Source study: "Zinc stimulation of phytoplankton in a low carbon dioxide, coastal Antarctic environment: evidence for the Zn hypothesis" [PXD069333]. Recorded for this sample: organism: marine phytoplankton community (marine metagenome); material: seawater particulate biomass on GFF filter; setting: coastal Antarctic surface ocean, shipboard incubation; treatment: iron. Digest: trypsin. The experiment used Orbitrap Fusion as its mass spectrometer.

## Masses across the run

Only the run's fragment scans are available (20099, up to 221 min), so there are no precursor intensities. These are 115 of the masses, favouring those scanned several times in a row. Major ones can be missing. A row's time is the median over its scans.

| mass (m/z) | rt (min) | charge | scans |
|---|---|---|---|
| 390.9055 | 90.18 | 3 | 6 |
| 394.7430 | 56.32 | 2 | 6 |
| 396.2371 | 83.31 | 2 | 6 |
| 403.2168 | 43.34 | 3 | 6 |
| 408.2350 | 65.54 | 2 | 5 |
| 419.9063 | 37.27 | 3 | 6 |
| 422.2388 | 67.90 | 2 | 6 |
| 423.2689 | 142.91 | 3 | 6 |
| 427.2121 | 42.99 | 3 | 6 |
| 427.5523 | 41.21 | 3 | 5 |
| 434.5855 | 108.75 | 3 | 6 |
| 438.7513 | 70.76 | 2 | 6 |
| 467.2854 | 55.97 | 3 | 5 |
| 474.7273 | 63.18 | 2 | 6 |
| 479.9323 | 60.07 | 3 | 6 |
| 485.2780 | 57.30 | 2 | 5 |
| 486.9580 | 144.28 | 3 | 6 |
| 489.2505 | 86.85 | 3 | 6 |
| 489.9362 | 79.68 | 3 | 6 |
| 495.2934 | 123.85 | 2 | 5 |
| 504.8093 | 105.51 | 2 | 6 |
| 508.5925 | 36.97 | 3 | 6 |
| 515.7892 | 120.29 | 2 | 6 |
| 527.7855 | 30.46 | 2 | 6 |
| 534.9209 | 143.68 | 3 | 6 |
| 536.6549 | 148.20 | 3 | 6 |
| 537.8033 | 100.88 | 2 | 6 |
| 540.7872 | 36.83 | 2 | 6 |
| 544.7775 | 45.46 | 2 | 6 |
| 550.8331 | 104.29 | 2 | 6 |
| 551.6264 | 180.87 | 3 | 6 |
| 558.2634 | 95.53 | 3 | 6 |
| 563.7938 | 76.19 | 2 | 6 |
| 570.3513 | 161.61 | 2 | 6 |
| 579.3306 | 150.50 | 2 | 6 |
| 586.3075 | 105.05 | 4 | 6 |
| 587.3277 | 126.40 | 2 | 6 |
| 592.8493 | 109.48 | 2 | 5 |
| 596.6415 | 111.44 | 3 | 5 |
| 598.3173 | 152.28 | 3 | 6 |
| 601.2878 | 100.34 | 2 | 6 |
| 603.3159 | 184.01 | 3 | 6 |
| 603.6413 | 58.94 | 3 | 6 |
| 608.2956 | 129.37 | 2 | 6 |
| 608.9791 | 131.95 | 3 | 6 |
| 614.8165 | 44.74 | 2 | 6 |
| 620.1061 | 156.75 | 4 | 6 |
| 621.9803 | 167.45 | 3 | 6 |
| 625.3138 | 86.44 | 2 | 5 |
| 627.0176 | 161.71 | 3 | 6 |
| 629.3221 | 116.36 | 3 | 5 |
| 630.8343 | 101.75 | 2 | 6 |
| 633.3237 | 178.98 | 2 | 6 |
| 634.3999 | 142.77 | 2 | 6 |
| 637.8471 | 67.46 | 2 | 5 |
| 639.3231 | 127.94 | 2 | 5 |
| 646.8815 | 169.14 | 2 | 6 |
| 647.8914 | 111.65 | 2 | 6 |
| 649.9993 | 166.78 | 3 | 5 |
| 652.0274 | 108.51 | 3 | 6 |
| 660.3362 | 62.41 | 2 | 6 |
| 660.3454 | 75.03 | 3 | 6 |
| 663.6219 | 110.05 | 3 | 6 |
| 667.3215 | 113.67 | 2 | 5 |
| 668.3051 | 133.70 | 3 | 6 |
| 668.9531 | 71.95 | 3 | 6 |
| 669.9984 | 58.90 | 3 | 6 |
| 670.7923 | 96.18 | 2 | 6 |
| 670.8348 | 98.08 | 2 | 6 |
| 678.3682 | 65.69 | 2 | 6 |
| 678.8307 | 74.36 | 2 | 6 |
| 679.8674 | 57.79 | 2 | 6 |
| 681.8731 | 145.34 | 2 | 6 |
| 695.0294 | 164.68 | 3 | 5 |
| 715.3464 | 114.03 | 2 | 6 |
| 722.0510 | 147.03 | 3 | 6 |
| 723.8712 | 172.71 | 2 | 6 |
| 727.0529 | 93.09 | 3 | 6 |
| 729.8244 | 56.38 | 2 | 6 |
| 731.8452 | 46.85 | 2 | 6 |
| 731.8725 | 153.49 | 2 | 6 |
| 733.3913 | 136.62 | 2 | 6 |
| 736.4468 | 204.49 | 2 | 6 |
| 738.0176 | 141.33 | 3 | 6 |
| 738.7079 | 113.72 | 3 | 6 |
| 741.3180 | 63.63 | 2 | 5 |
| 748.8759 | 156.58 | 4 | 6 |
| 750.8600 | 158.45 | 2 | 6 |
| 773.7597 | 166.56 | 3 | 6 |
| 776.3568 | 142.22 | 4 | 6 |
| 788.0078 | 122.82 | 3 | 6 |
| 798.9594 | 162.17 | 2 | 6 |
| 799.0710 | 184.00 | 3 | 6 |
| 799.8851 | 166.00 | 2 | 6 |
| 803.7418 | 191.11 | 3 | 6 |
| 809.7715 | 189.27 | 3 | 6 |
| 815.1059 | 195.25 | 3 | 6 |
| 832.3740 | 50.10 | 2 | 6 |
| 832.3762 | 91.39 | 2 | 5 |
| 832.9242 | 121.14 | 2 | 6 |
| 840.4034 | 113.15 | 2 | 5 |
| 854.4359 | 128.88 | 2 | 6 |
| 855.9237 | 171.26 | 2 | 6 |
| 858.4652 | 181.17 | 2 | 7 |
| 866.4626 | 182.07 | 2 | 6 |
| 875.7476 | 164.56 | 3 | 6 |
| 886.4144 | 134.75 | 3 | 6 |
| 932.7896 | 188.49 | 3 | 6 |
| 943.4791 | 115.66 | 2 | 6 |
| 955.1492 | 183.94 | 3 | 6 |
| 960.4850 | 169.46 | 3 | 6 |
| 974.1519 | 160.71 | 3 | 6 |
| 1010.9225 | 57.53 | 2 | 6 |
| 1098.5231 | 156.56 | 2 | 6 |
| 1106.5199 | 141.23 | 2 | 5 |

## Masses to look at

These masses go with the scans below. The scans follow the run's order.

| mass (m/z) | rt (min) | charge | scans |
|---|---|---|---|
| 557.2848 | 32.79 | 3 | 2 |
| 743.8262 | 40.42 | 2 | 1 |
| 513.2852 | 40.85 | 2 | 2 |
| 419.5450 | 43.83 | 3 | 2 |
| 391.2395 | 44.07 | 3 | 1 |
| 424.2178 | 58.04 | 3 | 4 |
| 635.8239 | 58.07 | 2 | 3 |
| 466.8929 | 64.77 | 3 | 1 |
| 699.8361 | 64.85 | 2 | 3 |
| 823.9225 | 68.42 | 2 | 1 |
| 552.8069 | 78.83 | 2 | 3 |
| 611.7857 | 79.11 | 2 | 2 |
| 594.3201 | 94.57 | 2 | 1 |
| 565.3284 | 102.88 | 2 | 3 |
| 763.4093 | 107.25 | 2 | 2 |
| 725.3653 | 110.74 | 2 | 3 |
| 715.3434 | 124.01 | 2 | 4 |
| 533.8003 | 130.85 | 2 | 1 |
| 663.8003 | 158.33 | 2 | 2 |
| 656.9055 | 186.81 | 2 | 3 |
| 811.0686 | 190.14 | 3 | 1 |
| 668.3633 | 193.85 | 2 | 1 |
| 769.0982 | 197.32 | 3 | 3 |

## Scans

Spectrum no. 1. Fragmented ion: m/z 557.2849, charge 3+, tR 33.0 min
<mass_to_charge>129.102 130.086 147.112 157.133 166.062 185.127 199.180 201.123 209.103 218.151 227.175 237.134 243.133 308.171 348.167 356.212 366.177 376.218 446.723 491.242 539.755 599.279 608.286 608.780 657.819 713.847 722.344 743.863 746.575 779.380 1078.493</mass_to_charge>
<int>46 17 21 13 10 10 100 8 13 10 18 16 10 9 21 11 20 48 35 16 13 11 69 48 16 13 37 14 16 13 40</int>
Peptide: LLEVHADSGKEDTGAK (0.99)
Ion assignments: 129.102 -> y(1)-18, 130.086 -> y(1)-17, 147.112 -> y(1), 199.180 -> a(2), 201.123 -> y(2)-17, 209.103 -> int(HA), 218.151 -> y(2), 227.175 -> b(2), 237.134 -> int(VH), 243.133 -> int(LE), 308.171 -> int(VHA), 356.212 -> b(3), 366.177 -> y(7)-17^2, 376.218 -> y(4), 446.723 -> y(9)^2, 491.242 -> y(5), 539.755 -> y(11)^2, 599.279 -> y(12)-18^2, 608.286 -> y(12)^2, 657.819 -> y(13)^2, 722.344 -> y(14)^2, 1078.493 -> y(11)

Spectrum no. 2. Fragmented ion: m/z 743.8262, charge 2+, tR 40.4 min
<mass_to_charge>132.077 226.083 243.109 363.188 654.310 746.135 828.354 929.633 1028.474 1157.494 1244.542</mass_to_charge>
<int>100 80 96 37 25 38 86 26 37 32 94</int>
Peptide: NQSESLC[+71.0371]YQSEK (0.90)
Ion assignments: 226.083 -> b(2)-17, 243.109 -> b(2), 363.188 -> y(3), 654.310 -> y(5), 828.354 -> y(6), 1028.474 -> y(8), 1244.542 -> y(10)

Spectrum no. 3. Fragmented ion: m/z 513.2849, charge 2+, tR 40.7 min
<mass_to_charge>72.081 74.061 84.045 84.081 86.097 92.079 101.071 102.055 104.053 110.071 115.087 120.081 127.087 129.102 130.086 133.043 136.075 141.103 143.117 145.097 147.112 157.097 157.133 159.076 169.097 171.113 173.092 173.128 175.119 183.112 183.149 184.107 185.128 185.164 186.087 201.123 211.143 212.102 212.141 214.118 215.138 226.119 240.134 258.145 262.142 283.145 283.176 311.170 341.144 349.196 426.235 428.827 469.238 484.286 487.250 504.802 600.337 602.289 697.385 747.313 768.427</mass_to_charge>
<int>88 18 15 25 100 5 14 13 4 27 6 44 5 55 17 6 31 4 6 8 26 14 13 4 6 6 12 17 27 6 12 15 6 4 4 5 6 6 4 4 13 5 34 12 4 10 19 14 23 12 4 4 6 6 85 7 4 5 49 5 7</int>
Peptide: no peptide assigned

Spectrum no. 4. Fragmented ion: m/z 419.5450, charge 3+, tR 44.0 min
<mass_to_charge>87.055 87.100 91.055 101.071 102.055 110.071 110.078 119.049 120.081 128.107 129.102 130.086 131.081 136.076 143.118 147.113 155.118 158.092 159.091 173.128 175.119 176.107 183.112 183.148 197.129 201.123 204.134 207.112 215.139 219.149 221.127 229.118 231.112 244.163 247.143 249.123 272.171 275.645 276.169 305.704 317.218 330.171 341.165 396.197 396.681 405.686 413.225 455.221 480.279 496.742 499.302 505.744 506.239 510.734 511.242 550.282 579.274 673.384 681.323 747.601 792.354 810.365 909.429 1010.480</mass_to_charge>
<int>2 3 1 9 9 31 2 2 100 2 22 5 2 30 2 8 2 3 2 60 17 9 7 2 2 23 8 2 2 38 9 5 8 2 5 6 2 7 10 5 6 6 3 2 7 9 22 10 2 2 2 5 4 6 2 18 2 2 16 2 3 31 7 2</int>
Peptide: VFTVEMHHTR (0.75); or other (0.25)
Ion assignments: 102.055 -> imm(E), 110.071 -> imm(H), 120.081 -> imm(F), 158.092 -> y(1)-17, 173.128 -> int(TV-28), 175.119 -> y(1), 183.112 -> int(TV-18), 201.123 -> int(TV), 219.149 -> a(2), 221.127 -> int(FT-28), 229.118 -> int(VE), 231.112 -> int(FT-18), 247.143 -> b(2), 249.123 -> int(FT), 275.645 -> y(4)^2, 276.169 -> y(2), 341.165 -> y(5)^2, 396.197 -> y(3)-17, 396.681 -> y(6)-18^2, 405.686 -> y(6)^2, 413.225 -> y(3), 455.221 -> y(7)^2, 496.742 -> y(8)-18^2, 505.744 -> y(8)^2, 550.282 -> y(4), 579.274 -> y(9)^2, 681.323 -> y(5), 792.354 -> y(6)-18, 810.365 -> y(6), 909.429 -> y(7), 1010.480 -> y(8)

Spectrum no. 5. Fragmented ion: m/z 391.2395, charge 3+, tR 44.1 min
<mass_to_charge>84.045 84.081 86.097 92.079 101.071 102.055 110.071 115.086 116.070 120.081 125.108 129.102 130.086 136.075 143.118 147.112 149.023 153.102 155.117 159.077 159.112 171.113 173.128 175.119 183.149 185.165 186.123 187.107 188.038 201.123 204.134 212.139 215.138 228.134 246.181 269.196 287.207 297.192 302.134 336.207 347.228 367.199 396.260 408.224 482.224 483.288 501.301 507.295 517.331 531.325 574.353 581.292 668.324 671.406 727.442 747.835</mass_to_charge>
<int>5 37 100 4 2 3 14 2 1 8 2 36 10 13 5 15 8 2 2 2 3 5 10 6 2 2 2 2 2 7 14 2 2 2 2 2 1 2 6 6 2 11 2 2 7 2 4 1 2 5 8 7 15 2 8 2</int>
Peptide: KVVSSPGGLTVK (0.99)
Ion assignments: 84.081 -> imm(K-17), 86.097 -> imm(L/I), 129.102 -> y(1)-18, 130.086 -> y(1)-17, 147.112 -> y(1), 155.117 -> b(3)-18^2, 228.134 -> int(GGL), 246.181 -> y(2), 336.207 -> y(7)^2, 347.228 -> y(3), 396.260 -> b(4)-18, 483.288 -> b(5)-18, 501.301 -> b(5), 517.331 -> y(5), 574.353 -> y(6), 671.406 -> y(7)

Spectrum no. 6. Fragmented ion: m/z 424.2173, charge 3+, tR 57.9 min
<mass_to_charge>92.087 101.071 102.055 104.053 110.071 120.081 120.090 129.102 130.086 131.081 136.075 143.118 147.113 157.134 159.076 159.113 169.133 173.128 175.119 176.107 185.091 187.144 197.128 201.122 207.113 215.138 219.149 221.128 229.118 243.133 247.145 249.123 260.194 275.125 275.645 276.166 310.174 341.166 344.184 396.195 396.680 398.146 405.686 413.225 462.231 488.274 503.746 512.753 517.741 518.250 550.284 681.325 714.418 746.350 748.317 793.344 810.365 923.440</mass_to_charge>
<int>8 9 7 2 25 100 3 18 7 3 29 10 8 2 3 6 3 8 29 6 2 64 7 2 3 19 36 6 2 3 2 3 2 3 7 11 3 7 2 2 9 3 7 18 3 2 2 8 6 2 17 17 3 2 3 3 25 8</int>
Peptide: VFTIEMHHTR (0.99)
Ion assignments: 102.055 -> imm(E), 104.053 -> imm(M), 110.071 -> imm(H), 120.081 -> imm(F), 175.119 -> y(1), 187.144 -> int(TI-28), 197.128 -> int(TI-18), 207.113 -> y(3)^2, 215.138 -> int(TI), 219.149 -> a(2), 221.128 -> int(FT-28), 243.133 -> int(IE), 247.145 -> b(2), 249.123 -> int(FT), 275.125 -> int(HH), 275.645 -> y(4)^2, 276.166 -> y(2), 341.166 -> y(5)^2, 396.195 -> y(3)-17, 396.680 -> y(6)-18^2, 398.146 -> int(EMH), 405.686 -> y(6)^2, 413.225 -> y(3), 462.231 -> y(7)^2, 503.746 -> y(8)-18^2, 512.753 -> y(8)^2, 550.284 -> y(4), 681.325 -> y(5), 793.344 -> y(6)-17, 810.365 -> y(6), 923.440 -> y(7)

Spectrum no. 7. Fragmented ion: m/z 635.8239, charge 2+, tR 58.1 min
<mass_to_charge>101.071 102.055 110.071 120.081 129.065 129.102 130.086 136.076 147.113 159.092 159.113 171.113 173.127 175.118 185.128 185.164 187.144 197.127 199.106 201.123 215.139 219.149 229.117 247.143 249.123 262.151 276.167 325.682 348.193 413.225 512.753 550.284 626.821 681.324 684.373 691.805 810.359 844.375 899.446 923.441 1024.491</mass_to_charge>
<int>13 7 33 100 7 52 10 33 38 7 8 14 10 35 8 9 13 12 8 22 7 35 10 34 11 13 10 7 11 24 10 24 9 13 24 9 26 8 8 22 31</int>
The same neutral mass as scan 6, at another charge and at about the same time. Recurring here: scan 6's b(2), y(1), y(2), y(3), y(4), y(5), y(6) and y(8)^2.
Peptide: VFTIEMHHTR (0.99)
Ion assignments: 102.055 -> imm(E), 110.071 -> imm(H), 120.081 -> imm(F), 175.118 -> y(1), 187.144 -> int(TI-28), 197.127 -> int(TI-18), 215.139 -> int(TI), 219.149 -> a(2), 247.143 -> b(2), 249.123 -> int(FT), 276.167 -> y(2), 348.193 -> b(3), 413.225 -> y(3), 512.753 -> y(8)^2, 550.284 -> y(4), 626.821 -> p-18^2, 681.324 -> y(5), 810.359 -> y(6), 1024.491 -> y(8)

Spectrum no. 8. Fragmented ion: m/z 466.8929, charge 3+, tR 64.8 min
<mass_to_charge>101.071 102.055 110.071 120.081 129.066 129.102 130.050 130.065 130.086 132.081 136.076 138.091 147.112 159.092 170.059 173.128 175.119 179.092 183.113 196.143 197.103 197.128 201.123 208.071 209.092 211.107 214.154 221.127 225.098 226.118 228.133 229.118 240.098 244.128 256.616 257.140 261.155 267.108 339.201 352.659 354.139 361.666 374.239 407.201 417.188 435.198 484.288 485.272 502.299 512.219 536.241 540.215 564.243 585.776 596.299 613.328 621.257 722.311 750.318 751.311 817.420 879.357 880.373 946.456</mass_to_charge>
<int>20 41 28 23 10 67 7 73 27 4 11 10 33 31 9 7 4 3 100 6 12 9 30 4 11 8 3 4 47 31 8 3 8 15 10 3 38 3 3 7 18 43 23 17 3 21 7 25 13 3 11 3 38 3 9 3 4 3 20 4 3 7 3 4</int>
Peptide: EVSHEWEQLNK (0.99)
Ion assignments: 101.071 -> imm(Q), 102.055 -> a(1), 110.071 -> imm(H), 129.102 -> y(1)-18, 130.086 -> y(1)-17, 147.112 -> y(1), 159.092 -> imm(W), 201.123 -> a(2), 211.107 -> b(2)-18, 229.118 -> b(2), 244.128 -> y(2)-17, 261.155 -> y(2), 354.139 -> int(SHE), 374.239 -> y(3), 435.198 -> b(4)-18, 484.288 -> y(4)-18, 485.272 -> y(4)-17, 502.299 -> y(4), 564.243 -> b(5)-18, 585.776 -> y(9)^2, 613.328 -> y(5)-18, 750.318 -> b(6)-18, 817.420 -> y(6), 879.357 -> b(7)-18, 946.456 -> y(7)

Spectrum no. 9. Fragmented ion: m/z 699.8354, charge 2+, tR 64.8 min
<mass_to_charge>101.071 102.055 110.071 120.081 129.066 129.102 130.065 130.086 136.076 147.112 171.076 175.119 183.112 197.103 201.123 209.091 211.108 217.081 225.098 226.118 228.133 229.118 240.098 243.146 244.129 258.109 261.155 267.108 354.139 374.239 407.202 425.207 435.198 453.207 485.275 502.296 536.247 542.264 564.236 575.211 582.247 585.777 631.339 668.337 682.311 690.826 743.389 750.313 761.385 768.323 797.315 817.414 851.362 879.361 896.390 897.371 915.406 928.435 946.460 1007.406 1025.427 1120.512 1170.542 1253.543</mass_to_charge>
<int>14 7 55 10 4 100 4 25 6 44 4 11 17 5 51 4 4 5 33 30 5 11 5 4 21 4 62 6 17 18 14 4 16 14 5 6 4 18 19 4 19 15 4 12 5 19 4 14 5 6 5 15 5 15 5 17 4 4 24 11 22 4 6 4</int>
The same neutral mass as scan 8, at another charge and at about the same time. Recurring here: scan 8's b(2), y(1), y(2), y(3), y(4), y(6), y(7) and y(9)^2.
Peptide: EVSHEWEQLNK (0.99)
Ion assignments: 101.071 -> imm(Q), 102.055 -> a(1), 110.071 -> imm(H), 129.102 -> y(1)-18, 130.086 -> y(1)-17, 147.112 -> y(1), 197.103 -> int(SH-28), 201.123 -> a(2), 211.108 -> b(2)-18, 225.098 -> int(SH), 228.133 -> int(LN), 229.118 -> b(2), 240.098 -> int(EQ-18), 243.146 -> y(2)-18, 244.129 -> y(2)-17, 258.109 -> int(EQ), 261.155 -> y(2), 267.108 -> int(HE), 354.139 -> int(SHE), 374.239 -> y(3), 435.198 -> b(4)-18, 453.207 -> b(4), 485.275 -> y(4)-17, 502.296 -> y(4), 542.264 -> y(8)^2, 564.236 -> b(5)-18, 582.247 -> b(5), 585.777 -> y(9)^2, 631.339 -> y(5), 690.826 -> p-18^2, 750.313 -> b(6)-18, 768.323 -> b(6), 817.414 -> y(6), 879.361 -> b(7)-18, 897.371 -> b(7), 946.460 -> y(7), 1025.427 -> b(8), 1120.512 -> b(9)-18, 1170.542 -> y(9)

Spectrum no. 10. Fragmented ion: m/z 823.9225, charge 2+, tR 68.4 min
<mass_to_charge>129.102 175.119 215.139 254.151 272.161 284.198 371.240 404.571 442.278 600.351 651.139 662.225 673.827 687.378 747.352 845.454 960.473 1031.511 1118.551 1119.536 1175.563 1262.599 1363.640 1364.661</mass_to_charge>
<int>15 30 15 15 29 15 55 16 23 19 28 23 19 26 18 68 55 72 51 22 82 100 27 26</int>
Peptide: LGLTSGSADGTSSAAPVR (0.99)
Ion assignments: 175.119 -> y(1), 215.139 -> int(LT), 254.151 -> int(GLT-18), 272.161 -> int(GLT), 284.198 -> b(3), 371.240 -> y(3), 442.278 -> y(4), 600.351 -> y(6), 687.378 -> b(8), 845.454 -> y(9), 960.473 -> b(11), 1031.511 -> y(11), 1118.551 -> y(12), 1175.563 -> y(13), 1262.599 -> y(14), 1363.640 -> y(15)

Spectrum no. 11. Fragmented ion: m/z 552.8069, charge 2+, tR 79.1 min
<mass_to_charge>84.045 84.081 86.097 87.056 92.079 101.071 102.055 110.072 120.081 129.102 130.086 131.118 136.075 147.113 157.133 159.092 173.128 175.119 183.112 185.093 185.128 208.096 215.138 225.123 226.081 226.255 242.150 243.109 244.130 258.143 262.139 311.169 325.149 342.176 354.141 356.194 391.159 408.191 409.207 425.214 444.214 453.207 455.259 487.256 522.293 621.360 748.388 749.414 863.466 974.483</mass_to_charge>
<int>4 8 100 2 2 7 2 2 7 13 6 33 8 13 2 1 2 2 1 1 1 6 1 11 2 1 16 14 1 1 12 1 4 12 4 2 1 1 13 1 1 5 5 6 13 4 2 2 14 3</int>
Peptide: LQNQVLFDK (0.99)
Ion assignments: 84.045 -> imm(Q-17), 84.081 -> imm(K-17), 86.097 -> imm(L/I), 87.056 -> imm(N), 101.071 -> imm(Q), 120.081 -> imm(F), 129.102 -> y(1)-18, 130.086 -> y(1)-17, 147.113 -> y(1), 225.123 -> b(2)-17, 242.150 -> b(2), 243.109 -> int(QN), 244.130 -> y(2)-18, 262.139 -> y(2), 342.176 -> int(NQV), 356.194 -> b(3), 409.207 -> y(3), 455.259 -> int(NQVL), 487.256 -> y(8)-18^2, 522.293 -> y(4), 621.360 -> y(5), 749.414 -> y(6), 863.466 -> y(7)

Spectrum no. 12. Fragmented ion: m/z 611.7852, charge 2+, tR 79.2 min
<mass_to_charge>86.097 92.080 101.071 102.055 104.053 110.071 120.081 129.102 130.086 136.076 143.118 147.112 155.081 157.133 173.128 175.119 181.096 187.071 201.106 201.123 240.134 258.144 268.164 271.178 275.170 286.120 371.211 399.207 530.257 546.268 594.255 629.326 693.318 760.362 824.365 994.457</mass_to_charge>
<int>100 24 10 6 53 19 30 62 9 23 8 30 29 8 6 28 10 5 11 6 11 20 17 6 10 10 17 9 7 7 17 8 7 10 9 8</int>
Peptide: MPGIMVGM[+15.9949]DQK (0.99)
Ion assignments: 86.097 -> imm(L/I), 101.071 -> imm(Q), 104.053 -> imm(M), 129.102 -> y(1)-18, 130.086 -> y(1)-17, 147.112 -> y(1), 155.081 -> int(PG), 201.106 -> a(2), 258.144 -> y(2)-17, 268.164 -> int(PGI), 275.170 -> y(2), 286.120 -> b(3), 371.211 -> a(4), 399.207 -> b(4), 530.257 -> b(5), 546.268 -> y(10)^2, 594.255 -> y(5), 629.326 -> b(6), 693.318 -> y(6), 760.362 -> y(7)-64, 824.365 -> y(7), 994.457 -> y(9)

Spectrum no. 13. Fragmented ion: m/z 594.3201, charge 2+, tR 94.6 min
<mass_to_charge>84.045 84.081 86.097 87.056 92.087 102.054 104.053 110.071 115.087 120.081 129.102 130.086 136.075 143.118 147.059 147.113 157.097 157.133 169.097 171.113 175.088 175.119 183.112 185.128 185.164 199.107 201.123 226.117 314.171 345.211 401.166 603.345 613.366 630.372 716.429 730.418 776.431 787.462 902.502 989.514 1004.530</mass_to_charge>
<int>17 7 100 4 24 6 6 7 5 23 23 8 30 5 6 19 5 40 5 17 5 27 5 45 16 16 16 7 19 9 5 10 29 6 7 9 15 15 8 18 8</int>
Peptide: TPSDAIELVSR (0.99)
Ion assignments: 84.045 -> imm(E-18), 86.097 -> imm(L/I), 102.054 -> imm(E), 171.113 -> a(2), 175.119 -> y(1), 199.107 -> b(2), 314.171 -> int(AIE), 401.166 -> b(4), 603.345 -> y(5), 716.429 -> y(6), 787.462 -> y(7), 989.514 -> y(9)

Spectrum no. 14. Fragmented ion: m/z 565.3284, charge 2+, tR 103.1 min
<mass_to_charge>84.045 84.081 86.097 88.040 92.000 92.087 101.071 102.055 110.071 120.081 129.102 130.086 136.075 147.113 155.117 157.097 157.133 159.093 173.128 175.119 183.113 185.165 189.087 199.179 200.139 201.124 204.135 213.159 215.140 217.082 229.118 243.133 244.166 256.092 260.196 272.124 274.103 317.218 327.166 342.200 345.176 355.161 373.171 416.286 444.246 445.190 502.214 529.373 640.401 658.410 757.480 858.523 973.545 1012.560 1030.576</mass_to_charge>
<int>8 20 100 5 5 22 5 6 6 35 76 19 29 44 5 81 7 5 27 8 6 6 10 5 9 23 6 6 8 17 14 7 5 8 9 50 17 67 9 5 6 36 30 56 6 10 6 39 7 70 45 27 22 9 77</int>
Peptide: VGDTVEIVGLK (0.99)
Ion assignments: 84.045 -> imm(E-18), 84.081 -> imm(K-17), 86.097 -> imm(L/I), 88.040 -> imm(D), 102.055 -> imm(E), 129.102 -> a(2), 130.086 -> y(1)-17, 147.113 -> y(1), 157.097 -> b(2), 173.128 -> int(TV-28), 183.113 -> int(TV-18), 185.165 -> int(IV-28), 189.087 -> int(DT-28), 201.124 -> int(TV), 213.159 -> int(IV), 215.140 -> int(EI-28), 217.082 -> int(DT), 229.118 -> int(VE), 243.133 -> int(EI), 256.092 -> int(GDT-18), 260.196 -> y(2), 272.124 -> b(3), 274.103 -> int(GDT), 317.218 -> y(3), 342.200 -> int(VEI), 345.176 -> a(4), 355.161 -> b(4)-18, 373.171 -> b(4), 416.286 -> y(4), 445.190 -> int(DTVE), 529.373 -> y(5), 640.401 -> y(6)-18, 658.410 -> y(6), 757.480 -> y(7), 858.523 -> y(8), 1012.560 -> y(10)-18, 1030.576 -> y(10)

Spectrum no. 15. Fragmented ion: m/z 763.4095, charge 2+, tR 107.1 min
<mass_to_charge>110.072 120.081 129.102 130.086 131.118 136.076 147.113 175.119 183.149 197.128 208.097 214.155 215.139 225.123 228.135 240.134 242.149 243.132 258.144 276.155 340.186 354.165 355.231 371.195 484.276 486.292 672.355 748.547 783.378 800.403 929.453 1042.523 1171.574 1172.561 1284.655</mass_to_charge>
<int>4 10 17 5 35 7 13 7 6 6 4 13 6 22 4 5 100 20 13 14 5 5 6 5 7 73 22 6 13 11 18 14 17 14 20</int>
Peptide: IQIELEQGEPIEK (0.99)
Ion assignments: 129.102 -> y(1)-18, 130.086 -> y(1)-17, 147.113 -> y(1), 214.155 -> a(2), 215.139 -> int(IE-28), 225.123 -> b(2)-17, 242.149 -> b(2), 243.132 -> int(IE), 258.144 -> y(2)-18, 276.155 -> y(2), 340.186 -> int(EPI), 355.231 -> b(3), 484.276 -> b(4), 486.292 -> y(4), 672.355 -> y(6), 783.378 -> y(7)-17, 800.403 -> y(7), 929.453 -> y(8), 1042.523 -> y(9), 1171.574 -> y(10), 1284.655 -> y(11)

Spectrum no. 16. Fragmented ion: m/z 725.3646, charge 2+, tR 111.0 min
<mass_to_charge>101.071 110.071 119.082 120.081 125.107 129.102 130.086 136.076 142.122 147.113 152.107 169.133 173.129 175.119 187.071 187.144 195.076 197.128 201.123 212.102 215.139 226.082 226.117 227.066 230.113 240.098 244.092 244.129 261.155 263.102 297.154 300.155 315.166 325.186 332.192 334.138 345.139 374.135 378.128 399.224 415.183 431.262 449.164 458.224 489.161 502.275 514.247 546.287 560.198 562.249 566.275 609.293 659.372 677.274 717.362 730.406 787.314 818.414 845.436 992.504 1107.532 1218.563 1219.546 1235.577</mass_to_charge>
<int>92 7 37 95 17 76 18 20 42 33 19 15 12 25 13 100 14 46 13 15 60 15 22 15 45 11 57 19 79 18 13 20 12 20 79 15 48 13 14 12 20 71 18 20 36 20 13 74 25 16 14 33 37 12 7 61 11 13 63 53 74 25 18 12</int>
Peptide: LTQDFDALDVANK (0.99)
Ion assignments: 101.071 -> imm(Q), 120.081 -> imm(F), 129.102 -> y(1)-18, 130.086 -> y(1)-17, 147.113 -> y(1), 187.071 -> int(DA), 187.144 -> a(2), 197.128 -> b(2)-18, 212.102 -> int(TQ-18), 215.139 -> b(2), 230.113 -> int(TQ), 244.092 -> int(QD), 244.129 -> y(2)-17, 261.155 -> y(2), 263.102 -> int(DF), 300.155 -> int(DAL), 315.166 -> y(3)-17, 325.186 -> b(3)-18, 332.192 -> y(3), 334.138 -> int(FDA), 345.139 -> int(TQD), 378.128 -> int(DFD), 399.224 -> int(ALDV), 415.183 -> int(DALD), 431.262 -> y(4), 449.164 -> int(DFDA), 458.224 -> b(4), 546.287 -> y(5), 609.293 -> y(11)-18^2, 659.372 -> y(6), 730.406 -> y(7), 845.436 -> y(8), 992.504 -> y(9), 1107.532 -> y(10), 1218.563 -> y(11)-17

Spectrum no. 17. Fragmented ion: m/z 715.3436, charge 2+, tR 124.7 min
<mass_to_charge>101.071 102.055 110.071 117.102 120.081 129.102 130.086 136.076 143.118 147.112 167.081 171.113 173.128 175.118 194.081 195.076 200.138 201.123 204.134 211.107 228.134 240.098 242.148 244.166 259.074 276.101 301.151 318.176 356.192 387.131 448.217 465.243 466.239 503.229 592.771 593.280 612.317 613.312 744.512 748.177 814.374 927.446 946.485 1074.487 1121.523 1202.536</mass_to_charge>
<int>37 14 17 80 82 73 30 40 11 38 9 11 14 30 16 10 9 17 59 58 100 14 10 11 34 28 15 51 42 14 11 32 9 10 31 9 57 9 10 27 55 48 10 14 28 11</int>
Peptide: VQQMISDYFNGK (0.99)
Ion assignments: 101.071 -> imm(Q), 120.081 -> imm(F), 129.102 -> y(1)-18, 130.086 -> y(1)-17, 136.076 -> imm(Y), 147.112 -> y(1), 173.128 -> int(IS-28), 200.138 -> a(2), 201.123 -> int(IS), 204.134 -> y(2), 211.107 -> b(2)-17, 228.134 -> b(2), 301.151 -> y(3)-17, 318.176 -> y(3), 356.192 -> b(3), 448.217 -> y(4)-17, 465.243 -> y(4), 592.771 -> y(10)-18^2, 1074.487 -> y(9), 1202.536 -> y(10)

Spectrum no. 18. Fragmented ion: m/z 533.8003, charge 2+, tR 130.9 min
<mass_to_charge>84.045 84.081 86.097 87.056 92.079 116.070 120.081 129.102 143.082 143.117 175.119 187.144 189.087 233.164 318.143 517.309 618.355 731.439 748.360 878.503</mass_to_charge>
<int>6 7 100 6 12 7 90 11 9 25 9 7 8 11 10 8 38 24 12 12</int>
Peptide: STFLTALASR (0.99)
Ion assignments: 86.097 -> imm(L/I), 120.081 -> imm(F), 175.119 -> y(1), 189.087 -> b(2), 318.143 -> b(3)-18, 517.309 -> y(5), 618.355 -> y(6), 731.439 -> y(7), 878.503 -> y(8)

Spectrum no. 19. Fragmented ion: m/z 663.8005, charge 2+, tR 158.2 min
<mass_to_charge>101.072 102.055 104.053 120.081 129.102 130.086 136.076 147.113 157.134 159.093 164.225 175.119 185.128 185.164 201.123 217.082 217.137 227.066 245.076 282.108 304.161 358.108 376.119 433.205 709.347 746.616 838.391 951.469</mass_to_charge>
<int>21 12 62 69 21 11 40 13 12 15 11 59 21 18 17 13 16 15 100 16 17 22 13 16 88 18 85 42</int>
Peptide: no peptide assigned

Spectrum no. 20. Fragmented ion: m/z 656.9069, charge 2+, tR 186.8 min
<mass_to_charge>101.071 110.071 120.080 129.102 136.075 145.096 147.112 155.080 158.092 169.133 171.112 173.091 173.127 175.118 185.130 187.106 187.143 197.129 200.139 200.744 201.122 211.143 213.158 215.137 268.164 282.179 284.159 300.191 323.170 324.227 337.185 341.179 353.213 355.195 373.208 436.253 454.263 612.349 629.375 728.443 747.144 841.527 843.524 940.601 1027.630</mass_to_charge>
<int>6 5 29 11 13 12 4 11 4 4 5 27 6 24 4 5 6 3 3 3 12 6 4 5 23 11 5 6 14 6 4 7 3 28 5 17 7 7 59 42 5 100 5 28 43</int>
Peptide: ATLSVIVPILMR (0.99)
Ion assignments: 145.096 -> a(2), 155.080 -> b(2)-18, 158.092 -> y(1)-17, 169.133 -> int(VP-28), 173.091 -> b(2), 173.127 -> int(LS-28), 175.118 -> y(1), 187.106 -> int(SV), 187.143 -> int(TL-28), 197.129 -> int(VP), 201.122 -> int(LS), 211.143 -> int(PI), 213.158 -> int(VI), 215.137 -> int(TL), 268.164 -> b(3)-18, 282.179 -> int(LSV-18), 300.191 -> int(LSV), 324.227 -> int(PIL), 355.195 -> b(4)-18, 373.208 -> b(4), 454.263 -> b(5)-18, 612.349 -> y(5)-17, 629.375 -> y(5), 728.443 -> y(6), 841.527 -> y(7), 940.601 -> y(8), 1027.630 -> y(9)

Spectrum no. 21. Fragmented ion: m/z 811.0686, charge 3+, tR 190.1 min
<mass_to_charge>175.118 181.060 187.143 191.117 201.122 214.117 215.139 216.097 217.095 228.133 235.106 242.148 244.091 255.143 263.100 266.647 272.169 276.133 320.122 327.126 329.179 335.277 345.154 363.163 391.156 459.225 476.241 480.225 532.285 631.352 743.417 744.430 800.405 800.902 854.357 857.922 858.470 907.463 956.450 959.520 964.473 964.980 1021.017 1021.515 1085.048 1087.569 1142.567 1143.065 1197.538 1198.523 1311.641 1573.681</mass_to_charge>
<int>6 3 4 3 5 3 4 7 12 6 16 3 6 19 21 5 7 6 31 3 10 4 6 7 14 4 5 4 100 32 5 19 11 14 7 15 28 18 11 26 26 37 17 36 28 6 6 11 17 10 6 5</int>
Peptide: FDGAINVDITEFQTNLVPYPR + a sodium ion in place of a proton (+21.982 Da) (site open) (0.30); or FDGALNVDLTEFQTNLVPYPR with a sodium ion in place of a proton (+21.982 Da) (unlocalised) (0.30); or FDGALNVDITEFQTNLVPYPR + a sodium ion in place of a proton (+21.982 Da) (site open) (0.30)
Ion assignments, taking the likeliest candidate: 175.118 -> y(1), 187.143 -> int(IT-28), 214.117 -> int(NV), 215.139 -> int(IT), 216.097 -> int(TN), 228.133 -> int(IN), 235.106 -> a(2), 242.148 -> int(GAI), 244.091 -> int(DGA), 255.143 -> y(2)-17, 263.100 -> b(2), 266.647 -> y(4)^2, 272.169 -> y(2), 276.133 -> int(FQ), 320.122 -> b(3), 329.179 -> int(TNL), 363.163 -> a(4), 391.156 -> b(4), 532.285 -> y(4), 631.352 -> y(5), 744.430 -> y(6), 800.405 -> y(13)^2, 800.902 -> y(13)^2 13C, 857.922 -> y(14)^2, 858.470 -> y(7), 907.463 -> y(15)^2, 959.520 -> y(8), 964.473 -> y(16)^2, 964.980 -> y(16)^2 13C, 1021.017 -> y(17)^2, 1021.515 -> y(17)^2 13C, 1085.048 -> y(19)^2, 1087.569 -> y(9), 1142.567 -> y(20)^2, 1143.065 -> y(20)^2 13C, 1197.538 -> b(11), 1573.681 -> b(14)

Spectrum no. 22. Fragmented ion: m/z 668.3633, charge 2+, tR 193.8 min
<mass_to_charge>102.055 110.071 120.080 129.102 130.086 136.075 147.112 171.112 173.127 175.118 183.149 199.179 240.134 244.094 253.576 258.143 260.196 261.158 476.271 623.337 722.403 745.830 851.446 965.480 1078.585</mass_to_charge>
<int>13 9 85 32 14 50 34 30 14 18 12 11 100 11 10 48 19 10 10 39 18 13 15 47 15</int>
Peptide: GSLINEVFSELK (0.99)
Ion assignments: 102.055 -> imm(E), 120.080 -> imm(F), 129.102 -> y(1)-18, 130.086 -> y(1)-17, 147.112 -> y(1), 240.134 -> b(3)-18, 244.094 -> int(NE), 258.143 -> b(3), 260.196 -> y(2), 476.271 -> y(4), 623.337 -> y(5), 722.403 -> y(6), 851.446 -> y(7), 965.480 -> y(8), 1078.585 -> y(9)

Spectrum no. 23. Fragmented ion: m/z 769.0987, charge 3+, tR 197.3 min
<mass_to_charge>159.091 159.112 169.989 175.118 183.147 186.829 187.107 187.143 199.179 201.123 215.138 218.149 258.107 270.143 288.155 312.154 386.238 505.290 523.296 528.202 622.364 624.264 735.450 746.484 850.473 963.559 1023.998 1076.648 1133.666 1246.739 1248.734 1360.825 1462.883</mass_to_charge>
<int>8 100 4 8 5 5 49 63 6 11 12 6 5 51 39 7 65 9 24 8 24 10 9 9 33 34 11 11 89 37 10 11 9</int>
Peptide: VVISNDGATIMKLLDIVHPAAK (0.90)
Ion assignments: 201.123 -> y(2)-17, 218.149 -> y(2), 386.238 -> y(4), 523.296 -> y(5), 622.364 -> y(6), 735.450 -> y(7), 850.473 -> y(8), 963.559 -> y(9), 1076.648 -> y(10)

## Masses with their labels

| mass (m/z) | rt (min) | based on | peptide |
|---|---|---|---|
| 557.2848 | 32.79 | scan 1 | LLEVHADSGKEDTGAK |
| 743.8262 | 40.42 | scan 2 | NQSESLC[+71.0371]YQSEK |
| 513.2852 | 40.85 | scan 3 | unlabelled |
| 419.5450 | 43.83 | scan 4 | VFTVEMHHTR (uncertain) |
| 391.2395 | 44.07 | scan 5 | KVVSSPGGLTVK |
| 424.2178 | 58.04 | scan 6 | VFTIEMHHTR |
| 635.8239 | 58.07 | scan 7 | VFTIEMHHTR |
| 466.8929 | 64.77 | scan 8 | EVSHEWEQLNK |
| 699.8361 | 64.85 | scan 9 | EVSHEWEQLNK |
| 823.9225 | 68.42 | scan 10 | LGLTSGSADGTSSAAPVR |
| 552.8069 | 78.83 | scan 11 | LQNQVLFDK |
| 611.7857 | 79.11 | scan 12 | MPGIMVGM[+15.9949]DQK |
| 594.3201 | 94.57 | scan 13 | TPSDAIELVSR |
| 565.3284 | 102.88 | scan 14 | VGDTVEIVGLK |
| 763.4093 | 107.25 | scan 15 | IQIELEQGEPIEK |
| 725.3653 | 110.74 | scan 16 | LTQDFDALDVANK |
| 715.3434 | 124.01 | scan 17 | VQQMISDYFNGK |
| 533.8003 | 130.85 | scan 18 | STFLTALASR |
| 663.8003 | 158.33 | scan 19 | unlabelled |
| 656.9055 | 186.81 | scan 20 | ATLSVIVPILMR |
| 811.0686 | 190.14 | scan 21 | FDGAINVDITEFQTNLVPYPR with a sodium ion in place of a proton (+21.982 Da) (unlocalised) (I or L uncertain) |
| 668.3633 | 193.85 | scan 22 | GSLINEVFSELK |
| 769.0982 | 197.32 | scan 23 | VVISNDGATIMKLLDIVHPAAK |